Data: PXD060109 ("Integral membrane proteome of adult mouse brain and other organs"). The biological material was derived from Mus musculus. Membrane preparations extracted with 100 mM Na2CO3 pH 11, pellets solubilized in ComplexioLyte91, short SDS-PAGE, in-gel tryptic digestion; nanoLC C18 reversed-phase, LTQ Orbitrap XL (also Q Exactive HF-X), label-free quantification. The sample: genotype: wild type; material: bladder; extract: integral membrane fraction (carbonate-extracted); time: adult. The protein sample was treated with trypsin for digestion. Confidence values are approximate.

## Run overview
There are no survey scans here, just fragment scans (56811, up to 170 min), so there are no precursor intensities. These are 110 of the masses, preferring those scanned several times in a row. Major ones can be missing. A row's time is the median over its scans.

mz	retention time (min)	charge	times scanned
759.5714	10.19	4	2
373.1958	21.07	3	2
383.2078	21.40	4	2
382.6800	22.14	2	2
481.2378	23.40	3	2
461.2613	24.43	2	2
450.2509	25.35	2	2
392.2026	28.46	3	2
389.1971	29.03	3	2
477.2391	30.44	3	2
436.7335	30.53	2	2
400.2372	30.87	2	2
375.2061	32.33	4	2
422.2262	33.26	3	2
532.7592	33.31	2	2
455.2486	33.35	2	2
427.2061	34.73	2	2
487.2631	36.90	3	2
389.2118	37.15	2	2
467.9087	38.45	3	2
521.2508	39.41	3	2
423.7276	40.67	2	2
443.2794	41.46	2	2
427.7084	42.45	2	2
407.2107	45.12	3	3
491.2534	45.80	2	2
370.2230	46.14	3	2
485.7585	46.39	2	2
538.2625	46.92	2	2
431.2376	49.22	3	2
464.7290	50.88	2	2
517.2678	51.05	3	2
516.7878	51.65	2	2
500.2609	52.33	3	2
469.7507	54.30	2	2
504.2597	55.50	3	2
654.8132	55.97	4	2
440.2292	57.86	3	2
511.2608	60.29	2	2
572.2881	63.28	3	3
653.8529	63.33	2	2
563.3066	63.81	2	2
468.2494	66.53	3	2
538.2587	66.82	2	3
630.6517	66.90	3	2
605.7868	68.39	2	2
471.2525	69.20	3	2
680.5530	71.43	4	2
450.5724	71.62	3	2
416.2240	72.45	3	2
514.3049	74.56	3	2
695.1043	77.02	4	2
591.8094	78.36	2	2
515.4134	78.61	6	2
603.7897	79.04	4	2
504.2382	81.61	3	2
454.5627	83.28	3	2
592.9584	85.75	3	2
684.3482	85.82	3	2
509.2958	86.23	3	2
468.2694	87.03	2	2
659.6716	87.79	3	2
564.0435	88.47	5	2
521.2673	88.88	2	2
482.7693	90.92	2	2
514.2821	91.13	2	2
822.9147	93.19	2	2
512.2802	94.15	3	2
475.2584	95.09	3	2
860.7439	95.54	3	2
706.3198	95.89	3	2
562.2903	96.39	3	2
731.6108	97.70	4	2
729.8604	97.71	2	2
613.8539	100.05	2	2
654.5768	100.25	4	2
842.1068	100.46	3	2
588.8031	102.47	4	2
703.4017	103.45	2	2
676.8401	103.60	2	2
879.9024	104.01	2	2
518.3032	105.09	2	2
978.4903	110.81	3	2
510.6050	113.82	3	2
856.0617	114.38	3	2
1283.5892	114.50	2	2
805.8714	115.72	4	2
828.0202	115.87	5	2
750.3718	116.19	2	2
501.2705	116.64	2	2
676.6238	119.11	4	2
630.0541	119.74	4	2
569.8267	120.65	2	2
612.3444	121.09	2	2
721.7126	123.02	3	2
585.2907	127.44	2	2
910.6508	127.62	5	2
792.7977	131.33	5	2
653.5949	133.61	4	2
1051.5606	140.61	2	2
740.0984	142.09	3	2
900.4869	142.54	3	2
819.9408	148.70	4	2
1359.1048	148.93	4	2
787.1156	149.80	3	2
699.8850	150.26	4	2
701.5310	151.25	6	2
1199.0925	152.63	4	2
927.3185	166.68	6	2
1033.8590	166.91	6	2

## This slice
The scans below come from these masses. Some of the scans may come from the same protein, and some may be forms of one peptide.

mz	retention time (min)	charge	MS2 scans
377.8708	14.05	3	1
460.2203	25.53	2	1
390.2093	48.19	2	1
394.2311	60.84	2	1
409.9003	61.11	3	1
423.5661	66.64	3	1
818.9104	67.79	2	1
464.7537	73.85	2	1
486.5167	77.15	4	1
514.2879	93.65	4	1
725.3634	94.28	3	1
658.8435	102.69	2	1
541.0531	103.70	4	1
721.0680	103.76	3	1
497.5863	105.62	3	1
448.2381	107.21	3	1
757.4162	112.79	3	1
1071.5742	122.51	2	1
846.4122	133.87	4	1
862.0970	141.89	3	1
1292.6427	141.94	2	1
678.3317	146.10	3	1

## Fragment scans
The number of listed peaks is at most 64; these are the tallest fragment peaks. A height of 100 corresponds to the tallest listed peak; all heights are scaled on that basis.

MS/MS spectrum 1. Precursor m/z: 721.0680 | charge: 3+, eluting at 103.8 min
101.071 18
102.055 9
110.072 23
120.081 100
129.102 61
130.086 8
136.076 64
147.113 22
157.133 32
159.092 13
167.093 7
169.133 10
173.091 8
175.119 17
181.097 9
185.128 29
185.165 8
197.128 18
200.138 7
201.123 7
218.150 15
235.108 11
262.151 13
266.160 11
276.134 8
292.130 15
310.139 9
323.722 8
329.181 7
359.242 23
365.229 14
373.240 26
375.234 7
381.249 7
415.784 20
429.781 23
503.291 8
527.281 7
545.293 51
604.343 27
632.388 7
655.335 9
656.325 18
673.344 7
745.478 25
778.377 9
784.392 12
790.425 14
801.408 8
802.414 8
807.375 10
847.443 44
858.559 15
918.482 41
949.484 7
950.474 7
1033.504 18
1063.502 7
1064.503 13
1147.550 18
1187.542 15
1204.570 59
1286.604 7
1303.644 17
Candidate: HKVPVIALVGNDAGWTQISR (secure)
Explained peaks: 175.119 y1 | 262.151 y2 | 375.234 y3 | 503.291 y4 | 604.343 y5 | 790.425 y6 | 847.443 y7 | 918.482 y8 | 1033.504 y9 | 1147.550 y10 | 1204.570 y11 | 1303.644 y12 | 266.160 b2 | 365.229 b3 | 745.478 b7 | 373.240 b7^2+ | 858.559 b8 | 429.781 b8^2+ | 1187.542 y11-NH3 | 1286.604 y12-NH3 | 329.181 QIS internal | 381.249 PVIA internal | 101.071 immonium Q | 110.072 immonium H | 159.092 immonium W

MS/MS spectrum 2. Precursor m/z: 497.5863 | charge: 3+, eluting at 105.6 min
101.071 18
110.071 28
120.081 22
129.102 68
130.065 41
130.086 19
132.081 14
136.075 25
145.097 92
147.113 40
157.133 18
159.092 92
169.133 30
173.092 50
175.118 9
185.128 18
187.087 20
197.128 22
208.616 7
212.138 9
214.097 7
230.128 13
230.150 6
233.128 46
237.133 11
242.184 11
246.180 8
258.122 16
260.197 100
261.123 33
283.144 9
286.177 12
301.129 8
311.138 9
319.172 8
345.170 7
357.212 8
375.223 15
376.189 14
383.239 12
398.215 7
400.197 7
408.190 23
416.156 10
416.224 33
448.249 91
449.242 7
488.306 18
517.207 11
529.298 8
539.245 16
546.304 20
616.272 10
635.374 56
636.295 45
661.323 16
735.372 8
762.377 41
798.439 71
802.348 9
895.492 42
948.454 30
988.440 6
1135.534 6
Candidate: TAIAWWTDYHVK (secure)
Explained peaks: 147.113 y1 | 246.180 y2 | 383.239 y3 | 546.304 y4 | 661.323 y5 | 762.377 y6 | 948.454 y7 | 173.092 b2 | 286.177 b3 | 357.212 b4 | 129.102 y1-H2O | 130.086 y1-NH3 | 145.097 a2 | 400.197 YHV internal | 416.156 DYH internal | 517.207 TDYH internal | 110.071 immonium H | 136.075 immonium Y | 159.092 immonium W

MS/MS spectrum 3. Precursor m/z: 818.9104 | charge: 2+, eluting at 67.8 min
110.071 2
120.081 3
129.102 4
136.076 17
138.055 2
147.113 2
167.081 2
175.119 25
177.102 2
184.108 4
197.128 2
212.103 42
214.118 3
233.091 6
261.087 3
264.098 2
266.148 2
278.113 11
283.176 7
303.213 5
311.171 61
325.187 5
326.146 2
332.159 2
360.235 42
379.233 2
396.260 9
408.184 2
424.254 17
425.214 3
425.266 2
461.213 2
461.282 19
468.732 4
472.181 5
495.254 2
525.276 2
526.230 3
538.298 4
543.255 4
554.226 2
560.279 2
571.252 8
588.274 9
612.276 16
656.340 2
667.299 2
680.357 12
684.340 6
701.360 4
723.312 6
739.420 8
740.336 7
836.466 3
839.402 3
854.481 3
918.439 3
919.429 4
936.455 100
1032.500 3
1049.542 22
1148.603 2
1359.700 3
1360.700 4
Candidate: YNPNVLPVQC[Trioxidation]TGKR (probable)
Explained peaks: 175.119 y1 | 303.213 y2 | 360.235 y3 | 461.282 y4 | 612.276 y5 | 740.336 y6 | 839.402 y7 | 936.455 y8 | 468.732 y8^2+ | 1049.542 y9 | 525.276 y9^2+ | 1148.603 y10 | 1359.700 y12 | 680.357 y12^2+ | 278.113 b2 | 588.274 b5 | 701.360 b6 | 723.312 y6-NH3 | 918.439 y8-H2O | 919.429 y8-NH3 | 261.087 b2-NH3 | 472.181 b4-NH3 | 571.252 b5-NH3 | 684.340 b6-NH3 | 560.279 a5 | 184.108 NP-CO internal | 197.128 PV internal | 212.103 NP internal | 214.118 NV internal | 311.171 PNV internal | 325.187 PVQ internal | 326.146 NPN internal | 424.254 PNVL internal | 425.214 NPNV internal | 136.076 immonium Y | 1360.700 y12 M+1

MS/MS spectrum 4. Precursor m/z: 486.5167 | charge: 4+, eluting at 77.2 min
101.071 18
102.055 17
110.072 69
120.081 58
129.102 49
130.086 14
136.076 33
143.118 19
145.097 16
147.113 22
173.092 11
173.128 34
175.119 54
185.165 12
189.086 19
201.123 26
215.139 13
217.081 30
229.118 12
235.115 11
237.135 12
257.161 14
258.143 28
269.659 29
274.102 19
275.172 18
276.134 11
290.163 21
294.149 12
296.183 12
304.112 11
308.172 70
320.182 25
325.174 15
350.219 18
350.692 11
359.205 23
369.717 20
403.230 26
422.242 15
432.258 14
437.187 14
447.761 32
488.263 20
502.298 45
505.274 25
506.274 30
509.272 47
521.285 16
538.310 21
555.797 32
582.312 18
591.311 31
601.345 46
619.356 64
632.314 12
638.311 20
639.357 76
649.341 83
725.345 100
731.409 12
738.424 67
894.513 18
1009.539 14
Candidate: VIHGNQIATN[Deamidated]GVVHVIDR (secure)
Explained peaks: 175.119 y1 | 403.230 y3 | 502.298 y4 | 639.357 y5 | 320.182 y5^2+ | 738.424 y6 | 369.717 y6^2+ | 894.513 y8 | 447.761 y8^2+ | 1009.539 y9 | 505.274 y9^2+ | 555.797 y10^2+ | 591.311 y11^2+ | 350.219 b3 | 521.285 b5 | 649.341 b6 | 325.174 b6^2+ | 582.312 y11-H2O^2+ | 632.314 b6-NH3 | 185.165 a2 | 274.102 TN[Deamidated]G internal | 308.172 IHG internal | 437.187 HGNQ internal | 101.071 immonium Q | 110.072 immonium H

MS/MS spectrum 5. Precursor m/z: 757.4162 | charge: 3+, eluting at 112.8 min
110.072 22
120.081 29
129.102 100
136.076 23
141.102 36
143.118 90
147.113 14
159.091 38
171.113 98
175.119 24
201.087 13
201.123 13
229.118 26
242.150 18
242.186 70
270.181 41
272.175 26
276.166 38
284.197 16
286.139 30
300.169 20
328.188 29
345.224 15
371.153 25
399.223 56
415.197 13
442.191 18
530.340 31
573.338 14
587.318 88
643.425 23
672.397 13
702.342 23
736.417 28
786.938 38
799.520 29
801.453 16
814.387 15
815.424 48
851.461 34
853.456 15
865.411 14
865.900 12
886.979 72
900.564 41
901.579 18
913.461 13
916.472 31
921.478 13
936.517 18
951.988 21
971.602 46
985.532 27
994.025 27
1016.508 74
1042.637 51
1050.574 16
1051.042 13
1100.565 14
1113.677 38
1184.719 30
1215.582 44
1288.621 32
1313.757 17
Candidate: AVLDVAETGTEAAAATGVIGGIRK (secure)
Explained peaks: 147.113 y1 | 530.340 y5 | 643.425 y6 | 799.520 y8 | 900.564 y9 | 971.602 y10 | 1042.637 y11 | 1113.677 y12 | 1184.719 y13 | 1313.757 y14 | 736.417 y16^2+ | 786.938 y17^2+ | 851.461 y18^2+ | 886.979 y19^2+ | 936.517 y20^2+ | 994.025 y21^2+ | 1050.574 y22^2+ | 171.113 b2 | 284.197 b3 | 399.223 b4 | 129.102 y1-H2O | 143.118 a2 | 201.087 AE internal | 201.123 LD-CO internal | 229.118 LD internal | 270.181 GVI internal | 286.139 DVA internal | 328.188 VLD internal

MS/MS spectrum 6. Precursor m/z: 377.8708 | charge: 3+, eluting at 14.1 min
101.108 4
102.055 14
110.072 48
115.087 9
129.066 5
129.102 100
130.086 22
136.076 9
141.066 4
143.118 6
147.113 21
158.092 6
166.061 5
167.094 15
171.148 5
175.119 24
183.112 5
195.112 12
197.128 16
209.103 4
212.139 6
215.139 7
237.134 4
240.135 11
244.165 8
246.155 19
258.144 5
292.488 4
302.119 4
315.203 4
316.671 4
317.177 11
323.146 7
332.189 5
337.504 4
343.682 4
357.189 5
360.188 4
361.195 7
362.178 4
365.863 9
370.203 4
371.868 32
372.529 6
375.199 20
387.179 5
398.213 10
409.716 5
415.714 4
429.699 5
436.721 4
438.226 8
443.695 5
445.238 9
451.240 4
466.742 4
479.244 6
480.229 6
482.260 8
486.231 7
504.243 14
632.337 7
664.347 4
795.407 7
Candidate: ELKEKEEAR (probable) / EIKEKEEAR (outside chance)
Leucine and isoleucine cannot be told apart here.
Explained peaks under the best match: 175.119 y1 | 246.155 y2 | 375.199 y3 | 504.243 y4 | 632.337 y5 | 316.671 y5^2+ | 445.238 y7^2+ | 479.244 b8^2+ | 158.092 y1-NH3 | 357.189 y3-H2O | 486.231 y4-H2O | 436.721 y7-NH3^2+ | 482.260 b4-H2O | 370.203 b6-H2O^2+ | 102.055 a1 | 215.139 a2 | 371.868 p-H2O^3+ | 101.108 immonium K

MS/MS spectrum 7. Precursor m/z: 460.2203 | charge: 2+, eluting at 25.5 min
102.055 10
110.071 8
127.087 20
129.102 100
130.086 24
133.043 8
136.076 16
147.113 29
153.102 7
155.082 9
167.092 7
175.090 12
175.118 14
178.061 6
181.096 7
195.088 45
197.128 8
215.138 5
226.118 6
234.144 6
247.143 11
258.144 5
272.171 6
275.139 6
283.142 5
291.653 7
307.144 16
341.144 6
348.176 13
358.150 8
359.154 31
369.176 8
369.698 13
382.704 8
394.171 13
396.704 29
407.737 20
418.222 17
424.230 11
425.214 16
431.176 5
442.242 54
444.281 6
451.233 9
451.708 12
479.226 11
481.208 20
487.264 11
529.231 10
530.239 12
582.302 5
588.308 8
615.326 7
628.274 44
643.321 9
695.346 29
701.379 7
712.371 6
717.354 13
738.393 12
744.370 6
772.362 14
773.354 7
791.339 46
Candidate: KYFSSC[Carbamidomethyl]K (secure)
Explained peaks: 147.113 y1 | 307.144 y2 | 394.171 y3 | 481.208 y4 | 628.274 y5 | 791.339 y6 | 129.102 y1-H2O | 130.086 y1-NH3 | 275.139 b2-NH3 | 451.708 p-NH3^2+ | 133.043 immonium C(cam) | 136.076 immonium Y

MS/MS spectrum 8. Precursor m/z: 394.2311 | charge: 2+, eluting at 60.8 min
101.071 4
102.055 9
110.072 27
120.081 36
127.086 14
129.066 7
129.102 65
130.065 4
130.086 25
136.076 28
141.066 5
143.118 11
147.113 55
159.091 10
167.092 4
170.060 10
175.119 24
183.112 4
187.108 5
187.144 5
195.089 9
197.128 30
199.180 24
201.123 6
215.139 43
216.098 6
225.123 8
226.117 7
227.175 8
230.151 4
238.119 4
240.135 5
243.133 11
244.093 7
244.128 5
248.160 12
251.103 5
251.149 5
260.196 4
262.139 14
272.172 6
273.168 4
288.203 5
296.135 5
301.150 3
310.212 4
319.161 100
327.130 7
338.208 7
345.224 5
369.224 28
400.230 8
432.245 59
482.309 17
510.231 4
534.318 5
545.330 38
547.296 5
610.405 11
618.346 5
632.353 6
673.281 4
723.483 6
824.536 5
Candidate: ELLIGDK (probable)
Explained peaks: 147.113 y1 | 262.139 y2 | 319.161 y3 | 432.245 y4 | 545.330 y5 | 273.168 y5^2+ | 243.133 b2 | 129.102 y1-H2O | 130.086 y1-NH3 | 244.128 y2-H2O | 301.150 y3-H2O | 225.123 b2-H2O | 338.208 b3-H2O | 102.055 a1 | 215.139 a2 | 199.180 LL-CO internal | 227.175 LL internal

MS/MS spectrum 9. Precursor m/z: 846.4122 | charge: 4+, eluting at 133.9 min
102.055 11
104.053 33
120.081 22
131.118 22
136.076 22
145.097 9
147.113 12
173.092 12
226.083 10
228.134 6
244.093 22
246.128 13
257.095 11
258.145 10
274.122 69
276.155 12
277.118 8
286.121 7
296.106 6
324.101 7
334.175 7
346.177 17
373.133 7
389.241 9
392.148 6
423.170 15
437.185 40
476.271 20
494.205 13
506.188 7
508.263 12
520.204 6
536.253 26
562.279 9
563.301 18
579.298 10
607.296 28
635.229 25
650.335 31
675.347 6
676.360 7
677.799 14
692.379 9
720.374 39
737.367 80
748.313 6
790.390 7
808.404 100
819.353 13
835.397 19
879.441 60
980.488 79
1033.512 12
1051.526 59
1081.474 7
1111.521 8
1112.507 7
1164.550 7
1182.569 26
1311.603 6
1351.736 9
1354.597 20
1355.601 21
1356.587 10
Candidate: no confident match

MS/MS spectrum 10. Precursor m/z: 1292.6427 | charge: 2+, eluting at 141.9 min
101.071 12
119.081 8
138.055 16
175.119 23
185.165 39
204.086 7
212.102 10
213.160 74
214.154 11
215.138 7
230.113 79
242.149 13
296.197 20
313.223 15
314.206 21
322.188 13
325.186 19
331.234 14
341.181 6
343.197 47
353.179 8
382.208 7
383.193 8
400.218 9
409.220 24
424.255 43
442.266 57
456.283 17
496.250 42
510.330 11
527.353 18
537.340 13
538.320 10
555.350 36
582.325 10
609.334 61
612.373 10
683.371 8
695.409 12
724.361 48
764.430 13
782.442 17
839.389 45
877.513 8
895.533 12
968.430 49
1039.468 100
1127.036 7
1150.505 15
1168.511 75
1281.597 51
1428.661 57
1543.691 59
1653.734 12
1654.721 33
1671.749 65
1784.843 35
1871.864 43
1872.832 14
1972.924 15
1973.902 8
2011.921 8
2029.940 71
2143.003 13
Candidate: VLTQIGTSIQDFLEAEDDLSSFR (secure)
Explained peaks: 175.119 y1 | 322.188 y2 | 409.220 y3 | 496.250 y4 | 609.334 y5 | 724.361 y6 | 839.389 y7 | 968.430 y8 | 1039.468 y9 | 1168.511 y10 | 1281.597 y11 | 1428.661 y12 | 1543.691 y13 | 1671.749 y14 | 1784.843 y15 | 1871.864 y16 | 1972.924 y17 | 2029.940 y18 | 2143.003 y19 | 213.160 b2 | 314.206 b3 | 442.266 b4 | 555.350 b5 | 612.373 b6 | 1150.505 y10-H2O | 1653.734 y14-H2O | 1654.721 y14-NH3 | 2011.921 y18-H2O | 1127.036 y20-H2O^2+ | 296.197 b3-H2O | 424.255 b4-H2O | 537.340 b5-H2O | 538.320 b5-NH3 | 695.409 b7-H2O | 782.442 b8-H2O | 185.165 a2 | 527.353 a5 | 212.102 TQ-H2O internal | 214.154 QI-CO internal | 215.138 LT internal | 230.113 TQ internal | 242.149 QI internal | 325.186 LTQ-H2O internal | 343.197 LTQ internal | 400.218 TQIG internal | 456.283 LTQI internal | 101.071 immonium Q

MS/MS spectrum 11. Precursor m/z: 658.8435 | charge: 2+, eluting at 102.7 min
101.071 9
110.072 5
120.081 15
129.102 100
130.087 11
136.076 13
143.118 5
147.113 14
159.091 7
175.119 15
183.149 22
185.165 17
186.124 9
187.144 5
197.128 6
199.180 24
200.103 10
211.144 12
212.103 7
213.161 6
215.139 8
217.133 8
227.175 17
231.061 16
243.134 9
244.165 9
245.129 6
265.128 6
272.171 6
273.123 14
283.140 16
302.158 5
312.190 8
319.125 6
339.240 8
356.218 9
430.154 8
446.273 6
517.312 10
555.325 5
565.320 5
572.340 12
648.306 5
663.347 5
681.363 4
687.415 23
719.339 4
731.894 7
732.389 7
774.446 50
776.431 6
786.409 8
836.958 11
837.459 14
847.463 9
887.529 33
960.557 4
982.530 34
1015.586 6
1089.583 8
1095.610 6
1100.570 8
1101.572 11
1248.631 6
Candidate: DDAQLSGLASALR (secure)
Explained peaks: 175.119 y1 | 446.273 y4 | 517.312 y5 | 687.415 y7 | 774.446 y8 | 887.529 y9 | 1015.586 y10 | 231.061 b2 | 430.154 b4 | 101.071 immonium Q

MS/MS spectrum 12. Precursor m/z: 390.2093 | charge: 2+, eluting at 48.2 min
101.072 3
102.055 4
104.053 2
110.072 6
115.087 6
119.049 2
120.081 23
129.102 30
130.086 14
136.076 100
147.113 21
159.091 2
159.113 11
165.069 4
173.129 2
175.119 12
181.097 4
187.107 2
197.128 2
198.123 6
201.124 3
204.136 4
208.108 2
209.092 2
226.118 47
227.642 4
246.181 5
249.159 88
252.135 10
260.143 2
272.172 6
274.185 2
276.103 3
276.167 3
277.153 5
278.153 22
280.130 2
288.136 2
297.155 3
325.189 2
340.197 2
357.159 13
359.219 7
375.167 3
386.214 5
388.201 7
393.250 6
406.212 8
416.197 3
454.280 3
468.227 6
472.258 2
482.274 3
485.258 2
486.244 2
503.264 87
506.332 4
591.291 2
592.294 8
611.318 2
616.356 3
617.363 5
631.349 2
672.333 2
Candidate: no peptide assigned

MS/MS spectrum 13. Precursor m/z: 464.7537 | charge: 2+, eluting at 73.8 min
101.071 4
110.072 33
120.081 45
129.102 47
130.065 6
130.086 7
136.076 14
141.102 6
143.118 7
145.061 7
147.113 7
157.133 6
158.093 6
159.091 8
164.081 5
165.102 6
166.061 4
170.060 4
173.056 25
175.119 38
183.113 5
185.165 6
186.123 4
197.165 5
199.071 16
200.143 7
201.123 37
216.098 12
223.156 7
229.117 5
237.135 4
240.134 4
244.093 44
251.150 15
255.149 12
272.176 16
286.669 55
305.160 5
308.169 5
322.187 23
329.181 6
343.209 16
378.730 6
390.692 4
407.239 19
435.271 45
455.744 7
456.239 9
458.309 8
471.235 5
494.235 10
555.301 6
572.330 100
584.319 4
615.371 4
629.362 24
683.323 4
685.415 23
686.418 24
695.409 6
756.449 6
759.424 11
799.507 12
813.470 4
Candidate: N[Deamidated]GAIHIFR (secure)
Explained peaks: 175.119 y1 | 322.187 y2 | 435.271 y3 | 572.330 y4 | 286.669 y4^2+ | 685.415 y5 | 343.209 y5^2+ | 756.449 y6 | 378.730 y6^2+ | 813.470 y7 | 407.239 y7^2+ | 173.056 b2 | 244.093 b3 | 494.235 b5 | 158.093 y1-NH3 | 305.160 y2-NH3 | 555.301 y4-NH3 | 145.061 a2 | 216.098 a3 | 455.744 p-H2O^2+ | 456.239 p-NH3^2+ | 223.156 IH-CO internal | 251.150 IH internal | 110.072 immonium H | 120.081 immonium F

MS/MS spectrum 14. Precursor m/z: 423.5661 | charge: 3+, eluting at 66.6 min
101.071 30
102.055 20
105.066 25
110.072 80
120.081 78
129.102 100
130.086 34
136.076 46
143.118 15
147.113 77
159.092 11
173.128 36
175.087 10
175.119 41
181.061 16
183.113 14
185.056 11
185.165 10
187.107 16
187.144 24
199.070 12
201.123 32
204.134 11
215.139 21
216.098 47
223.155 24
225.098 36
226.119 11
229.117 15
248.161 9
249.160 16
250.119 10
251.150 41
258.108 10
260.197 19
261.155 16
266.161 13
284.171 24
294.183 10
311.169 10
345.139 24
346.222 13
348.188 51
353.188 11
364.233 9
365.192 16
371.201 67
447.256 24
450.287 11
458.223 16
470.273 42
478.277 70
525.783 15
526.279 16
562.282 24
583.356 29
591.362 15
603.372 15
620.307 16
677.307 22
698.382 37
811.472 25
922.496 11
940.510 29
Candidate: LSQELDLVSHK (secure)
Explained peaks: 147.113 y1 | 284.171 y2 | 371.201 y3 | 470.273 y4 | 583.356 y5 | 698.382 y6 | 811.472 y7 | 940.510 y8 | 201.123 b2 | 458.223 b4 | 129.102 y1-H2O | 130.086 y1-NH3 | 266.161 y2-H2O | 922.496 y8-H2O | 525.783 y9-H2O^2+ | 526.279 y9-NH3^2+ | 183.113 b2-H2O | 311.169 b3-H2O | 173.128 a2 | 345.139 SQE internal | 101.071 immonium Q | 102.055 immonium E | 110.072 immonium H

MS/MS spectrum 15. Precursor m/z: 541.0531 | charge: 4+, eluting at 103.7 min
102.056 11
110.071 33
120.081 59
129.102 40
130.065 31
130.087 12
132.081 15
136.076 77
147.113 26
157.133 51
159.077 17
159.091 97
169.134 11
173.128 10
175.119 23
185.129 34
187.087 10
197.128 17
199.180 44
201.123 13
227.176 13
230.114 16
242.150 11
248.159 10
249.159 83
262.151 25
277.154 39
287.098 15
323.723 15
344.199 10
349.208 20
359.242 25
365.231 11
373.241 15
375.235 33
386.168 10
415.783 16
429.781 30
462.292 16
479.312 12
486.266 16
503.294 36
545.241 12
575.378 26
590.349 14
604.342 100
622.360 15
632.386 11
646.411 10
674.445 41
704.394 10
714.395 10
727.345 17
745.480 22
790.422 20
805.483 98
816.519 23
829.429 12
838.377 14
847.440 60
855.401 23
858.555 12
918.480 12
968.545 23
Same neutral mass as scan 1, in a different charge state and at about the same time. The peaks in common include that scan's y1, y2, y3, y4, y5, y6, y7 and y8.
Candidate: HKVPVIALVGNDAGWTQISR (secure)
Explained peaks: 175.119 y1 | 262.151 y2 | 375.235 y3 | 503.294 y4 | 604.342 y5 | 790.422 y6 | 847.440 y7 | 918.480 y8 | 365.231 b3 | 745.480 b7 | 373.241 b7^2+ | 249.159 b7^3+ | 858.555 b8 | 429.781 b8^2+ | 479.312 b9^2+ | 622.360 b12^2+ | 486.266 y4-NH3 | 829.429 y7-H2O | 157.133 IA-CO internal | 169.134 VP-CO internal | 173.128 IS-CO internal | 185.129 IA internal | 197.128 VP internal | 201.123 IS internal | 230.114 TQ internal | 242.150 QI internal | 287.098 GND internal | 386.168 VGND internal | 110.071 immonium H | 159.091 immonium W

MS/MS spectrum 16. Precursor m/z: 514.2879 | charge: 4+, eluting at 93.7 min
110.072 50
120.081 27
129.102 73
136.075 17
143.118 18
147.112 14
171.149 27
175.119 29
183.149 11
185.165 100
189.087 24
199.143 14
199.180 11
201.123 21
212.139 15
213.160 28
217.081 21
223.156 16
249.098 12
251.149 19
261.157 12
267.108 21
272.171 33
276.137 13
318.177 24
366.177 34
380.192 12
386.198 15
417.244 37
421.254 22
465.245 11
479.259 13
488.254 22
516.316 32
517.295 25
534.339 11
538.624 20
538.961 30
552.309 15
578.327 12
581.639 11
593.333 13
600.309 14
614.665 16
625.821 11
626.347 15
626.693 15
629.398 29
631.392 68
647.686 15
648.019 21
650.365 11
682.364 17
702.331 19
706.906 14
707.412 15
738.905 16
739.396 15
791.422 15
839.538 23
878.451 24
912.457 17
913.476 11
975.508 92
Candidate: IVVEHIIM[Oxidation]KPSC[Carbamidomethyl]PLFVR (secure)
Explained peaks: 175.119 y1 | 421.254 y3 | 534.339 y4 | 631.392 y5 | 791.422 y6 | 878.451 y7 | 975.508 y8 | 488.254 y8^2+ | 552.309 y9^2+ | 625.821 y10^2+ | 682.364 y11^2+ | 738.905 y12^2+ | 538.624 y13^3+ | 581.639 y14^3+ | 614.665 y15^3+ | 647.686 y16^3+ | 213.160 b2 | 578.327 b5 | 650.365 y11-CH4SO^2+ | 706.906 y12-CH4SO^2+ | 185.165 a2 | 171.149 VV-CO internal | 199.143 VV internal | 223.156 HI-CO internal | 249.098 EH-H2O internal | 251.149 HI internal | 267.108 EH internal | 276.137 M[Oxidation]K internal | 366.177 VEH internal | 380.192 EHI internal | 465.245 VVEH internal | 479.259 VEHI internal | 110.072 immonium H | 120.081 immonium F | 538.961 y13^3+ M+1 | 648.019 y16^3+ M+1 | 707.412 y12-CH4SO^2+ M+1
Probable second peptide in the scan: SEEDKIPLLVVGNK, 3+, precursor 514.29. Ions: 147.112 y1 | 217.081 b2 | 261.157 y2 | 318.177 y3 | 417.244 y4 | 516.316 y5 | 629.398 y6 | 702.331 b6 | 839.538 y8

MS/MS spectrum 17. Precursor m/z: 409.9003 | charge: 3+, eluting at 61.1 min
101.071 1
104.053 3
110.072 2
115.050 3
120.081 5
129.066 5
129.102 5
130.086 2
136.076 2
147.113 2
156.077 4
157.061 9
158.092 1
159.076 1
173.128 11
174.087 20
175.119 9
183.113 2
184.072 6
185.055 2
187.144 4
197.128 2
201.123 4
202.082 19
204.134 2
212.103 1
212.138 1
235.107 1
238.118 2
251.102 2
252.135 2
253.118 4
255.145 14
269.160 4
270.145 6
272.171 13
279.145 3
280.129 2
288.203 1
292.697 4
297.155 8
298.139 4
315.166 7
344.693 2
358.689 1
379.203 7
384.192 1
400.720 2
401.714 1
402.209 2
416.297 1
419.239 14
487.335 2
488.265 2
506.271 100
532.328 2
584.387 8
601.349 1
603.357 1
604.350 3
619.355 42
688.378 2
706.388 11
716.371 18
Candidate: MPNSTIPALKR (probable)
Explained peaks: 175.119 y1 | 416.297 y3 | 487.335 y4 | 584.387 y5 | 292.697 y5^2+ | 158.092 y1-NH3 | 104.053 immonium M
Probable second peptide in the scan: NSISFPR, 2+, precursor 410.72. Ions: 202.082 b2 | 272.171 y2 | 315.166 b3 | 419.239 y3 | 506.271 y4 | 619.355 y5 | 706.388 y6

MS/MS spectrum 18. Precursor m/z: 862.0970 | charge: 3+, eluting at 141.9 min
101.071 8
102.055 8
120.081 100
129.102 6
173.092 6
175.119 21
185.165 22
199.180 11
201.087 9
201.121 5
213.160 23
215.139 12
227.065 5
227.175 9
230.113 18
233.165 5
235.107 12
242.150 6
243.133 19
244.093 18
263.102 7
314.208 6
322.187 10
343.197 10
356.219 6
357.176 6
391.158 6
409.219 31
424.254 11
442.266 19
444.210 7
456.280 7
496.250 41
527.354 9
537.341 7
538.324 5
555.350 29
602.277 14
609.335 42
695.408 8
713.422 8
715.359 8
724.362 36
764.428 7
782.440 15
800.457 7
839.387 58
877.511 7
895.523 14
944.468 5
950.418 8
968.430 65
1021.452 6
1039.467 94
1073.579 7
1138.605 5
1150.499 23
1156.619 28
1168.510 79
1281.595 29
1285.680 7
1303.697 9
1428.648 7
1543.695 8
The same neutral mass as scan 10, at another charge and at about the same time. Shared peaks include that scan's y5, y6, y7, y8, y9, y10, y11 and y13.
Candidate: VLTQIGTSIQDFLEAEDDLSSFR (secure)
Explained peaks: 175.119 y1 | 322.187 y2 | 409.219 y3 | 496.250 y4 | 609.335 y5 | 724.362 y6 | 839.387 y7 | 968.430 y8 | 1039.467 y9 | 1168.510 y10 | 1281.595 y11 | 1543.695 y13 | 213.160 b2 | 314.208 b3 | 442.266 b4 | 555.350 b5 | 713.422 b7 | 800.457 b8 | 1156.619 b11 | 1303.697 b12 | 950.418 y8-H2O | 1021.452 y9-H2O | 1150.499 y10-H2O | 424.254 b4-H2O | 537.341 b5-H2O | 538.324 b5-NH3 | 695.408 b7-H2O | 782.440 b8-H2O | 895.523 b9-H2O | 1138.605 b11-H2O | 1285.680 b12-H2O | 185.165 a2 | 527.354 a5 | 173.092 EA-CO internal | 201.087 EA internal | 201.121 SI internal | 215.139 LT internal | 230.113 TQ internal | 235.107 SF internal | 242.150 QI internal | 243.133 LE internal | 244.093 QD internal | 263.102 DF internal | 343.197 LTQ internal | 357.176 IQD internal | 391.158 QDF internal | 444.210 SIQD internal | 456.280 LTQI internal | 101.071 immonium Q | 102.055 immonium E | 120.081 immonium F

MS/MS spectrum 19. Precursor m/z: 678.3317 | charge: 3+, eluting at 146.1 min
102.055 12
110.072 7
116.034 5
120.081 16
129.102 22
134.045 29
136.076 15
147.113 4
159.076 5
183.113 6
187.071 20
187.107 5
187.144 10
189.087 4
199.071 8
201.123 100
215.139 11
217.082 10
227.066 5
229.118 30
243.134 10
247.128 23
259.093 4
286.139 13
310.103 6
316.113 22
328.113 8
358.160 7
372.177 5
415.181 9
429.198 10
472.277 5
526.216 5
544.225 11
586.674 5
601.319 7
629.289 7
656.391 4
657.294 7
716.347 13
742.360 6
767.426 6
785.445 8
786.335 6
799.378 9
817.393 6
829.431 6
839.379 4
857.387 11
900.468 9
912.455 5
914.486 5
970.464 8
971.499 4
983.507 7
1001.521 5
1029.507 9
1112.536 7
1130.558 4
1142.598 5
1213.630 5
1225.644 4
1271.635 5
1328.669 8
Candidate: unknown

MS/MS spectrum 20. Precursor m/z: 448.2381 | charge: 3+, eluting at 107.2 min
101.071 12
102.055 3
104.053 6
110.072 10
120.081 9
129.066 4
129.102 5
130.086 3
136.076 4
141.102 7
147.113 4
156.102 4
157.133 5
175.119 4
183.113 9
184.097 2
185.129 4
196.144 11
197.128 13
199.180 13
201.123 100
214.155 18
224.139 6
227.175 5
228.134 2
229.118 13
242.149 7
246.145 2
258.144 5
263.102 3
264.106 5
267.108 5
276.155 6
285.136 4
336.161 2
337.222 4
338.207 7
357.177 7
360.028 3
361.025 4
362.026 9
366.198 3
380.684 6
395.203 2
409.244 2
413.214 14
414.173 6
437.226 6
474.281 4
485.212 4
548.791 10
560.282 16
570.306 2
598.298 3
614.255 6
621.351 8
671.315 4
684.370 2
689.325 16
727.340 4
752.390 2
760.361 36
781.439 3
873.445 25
Candidate: DLQILAEFHEK (secure)
Explained peaks: 147.113 y1 | 276.155 y2 | 413.214 y3 | 560.282 y4 | 689.325 y5 | 760.361 y6 | 380.684 y6^2+ | 873.445 y7 | 437.226 y7^2+ | 229.118 b2 | 357.177 b3 | 129.102 y1-H2O | 130.086 y1-NH3 | 258.144 y2-H2O | 395.203 y3-H2O | 671.315 y5-H2O | 336.161 y5-H2O^2+ | 548.791 y9-H2O^2+ | 201.123 a2 | 157.133 LA-CO internal | 185.129 LA internal | 199.180 IL-CO internal | 214.155 LQ-CO internal | 227.175 IL internal | 242.149 LQ internal | 267.108 HE internal | 285.136 FH internal | 485.212 AEFH internal | 101.071 immonium Q | 102.055 immonium E | 110.072 immonium H | 120.081 immonium F

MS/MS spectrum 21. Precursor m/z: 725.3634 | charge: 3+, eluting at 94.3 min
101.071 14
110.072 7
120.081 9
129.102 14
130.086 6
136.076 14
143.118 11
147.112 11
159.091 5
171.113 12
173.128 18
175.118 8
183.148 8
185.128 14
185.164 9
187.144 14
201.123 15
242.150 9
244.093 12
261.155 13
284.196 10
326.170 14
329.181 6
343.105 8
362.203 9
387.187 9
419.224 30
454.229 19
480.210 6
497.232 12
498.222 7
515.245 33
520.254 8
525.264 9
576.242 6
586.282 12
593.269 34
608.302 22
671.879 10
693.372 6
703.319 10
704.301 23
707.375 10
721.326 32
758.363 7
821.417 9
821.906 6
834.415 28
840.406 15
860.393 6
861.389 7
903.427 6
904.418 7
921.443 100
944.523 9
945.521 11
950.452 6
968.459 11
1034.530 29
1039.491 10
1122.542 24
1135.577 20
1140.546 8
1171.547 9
Candidate: unassigned

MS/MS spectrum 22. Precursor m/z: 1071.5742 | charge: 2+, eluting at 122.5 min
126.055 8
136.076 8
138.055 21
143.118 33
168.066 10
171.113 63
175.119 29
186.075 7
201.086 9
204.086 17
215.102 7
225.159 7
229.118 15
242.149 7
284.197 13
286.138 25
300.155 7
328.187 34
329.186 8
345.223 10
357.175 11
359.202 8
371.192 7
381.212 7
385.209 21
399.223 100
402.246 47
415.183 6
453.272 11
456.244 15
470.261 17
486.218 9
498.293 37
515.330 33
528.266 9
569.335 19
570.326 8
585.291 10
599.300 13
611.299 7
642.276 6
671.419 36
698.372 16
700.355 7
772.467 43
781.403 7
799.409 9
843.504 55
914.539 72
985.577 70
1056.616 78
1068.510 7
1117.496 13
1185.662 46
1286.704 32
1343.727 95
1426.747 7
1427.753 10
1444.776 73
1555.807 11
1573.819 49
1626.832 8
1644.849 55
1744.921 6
Relative to scan 5, the neutral mass is about 128.09 Da lighter. The peaks in common include scan 5's b2, b3 and b4. Moved by the same mass: that scan's y5 to 402.246 (y4 here), y6 to 515.330 (y5 here), y8 to 671.419 (y7 here), y9 to 772.467 (y8 here), y10 to 843.504 (y9 here).
Candidate: AVLDVAETGTEAAAATGVIGGIR (secure)
Explained peaks: 175.119 y1 | 345.223 y3 | 402.246 y4 | 515.330 y5 | 671.419 y7 | 772.467 y8 | 843.504 y9 | 914.539 y10 | 985.577 y11 | 1056.616 y12 | 1185.662 y13 | 1286.704 y14 | 1343.727 y15 | 1444.776 y16 | 1573.819 y17 | 1644.849 y18 | 171.113 b2 | 284.197 b3 | 399.223 b4 | 498.293 b5 | 569.335 b6 | 698.372 b7 | 1427.753 y16-NH3 | 1555.807 y17-H2O | 1626.832 y18-H2O | 381.212 b4-H2O | 781.403 b8-H2O | 1068.510 b11-H2O | 143.118 a2 | 201.086 AE internal | 215.102 DV internal | 229.118 LD internal | 286.138 DVA internal | 300.155 VAE internal | 328.187 VLD internal | 415.183 DVAE internal

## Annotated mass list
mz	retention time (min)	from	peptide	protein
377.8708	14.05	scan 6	ELKEKEEAR	Myo7a (or a close relative)
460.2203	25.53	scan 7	KYFSSC[Carbamidomethyl]K	Postn
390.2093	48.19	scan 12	unknown	-
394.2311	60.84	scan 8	ELLIGDK	Postn
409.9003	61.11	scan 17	MPNSTIPALKR	Lpcat3
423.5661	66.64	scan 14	LSQELDLVSHK	Nucb2
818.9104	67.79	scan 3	YNPNVLPVQC[Trioxidation]TGKR	Atp1b1
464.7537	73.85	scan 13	N[Deamidated]GAIHIFR	Postn
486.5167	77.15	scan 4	VIHGNQIATN[Deamidated]GVVHVIDR	Postn
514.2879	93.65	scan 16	IVVEHIIM[Oxidation]KPSC[Carbamidomethyl]PLFVR	Tmem33
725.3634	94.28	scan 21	unknown	-
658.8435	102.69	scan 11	DDAQLSGLASALR	Tmem30b
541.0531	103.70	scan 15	HKVPVIALVGNDAGWTQISR	Ilvbl
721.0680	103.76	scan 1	HKVPVIALVGNDAGWTQISR	Ilvbl
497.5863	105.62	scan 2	TAIAWWTDYHVK	Tmem30b
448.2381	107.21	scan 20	DLQILAEFHEK	Serpina3k (or a close relative)
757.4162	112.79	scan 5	AVLDVAETGTEAAAATGVIGGIRK	Serpina3k
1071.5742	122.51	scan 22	AVLDVAETGTEAAAATGVIGGIR	Serpina3k
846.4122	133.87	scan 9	unknown	-
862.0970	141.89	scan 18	VLTQIGTSIQDFLEAEDDLSSFR	Postn
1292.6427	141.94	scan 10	VLTQIGTSIQDFLEAEDDLSSFR	Postn
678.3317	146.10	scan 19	unknown	-

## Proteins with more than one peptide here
- Scans 2 and 11: 2 peptides of Cell cycle control protein 50B (Tmem30b, Q8BHG3). These scans cover residues 129-141 and 194-205 of its 353 residues.
- Scans 4, 7, 8, 10, 13 and 18: 5 peptides of Periostin (Postn, Q62009). These scans cover residues 57-63, 213-253, 484-491 and 552-558 of its 838 residues.
- Scans 5, 20 and 22: 3 peptides of Serine (or cysteine) peptidase inhibitor, clade A, member 3K (Serpina3k, A0A0R4J0I1). These scans cover residues 145-155 and 361-384 of its 418 residues. 1 of the peptides could also come from a close relative.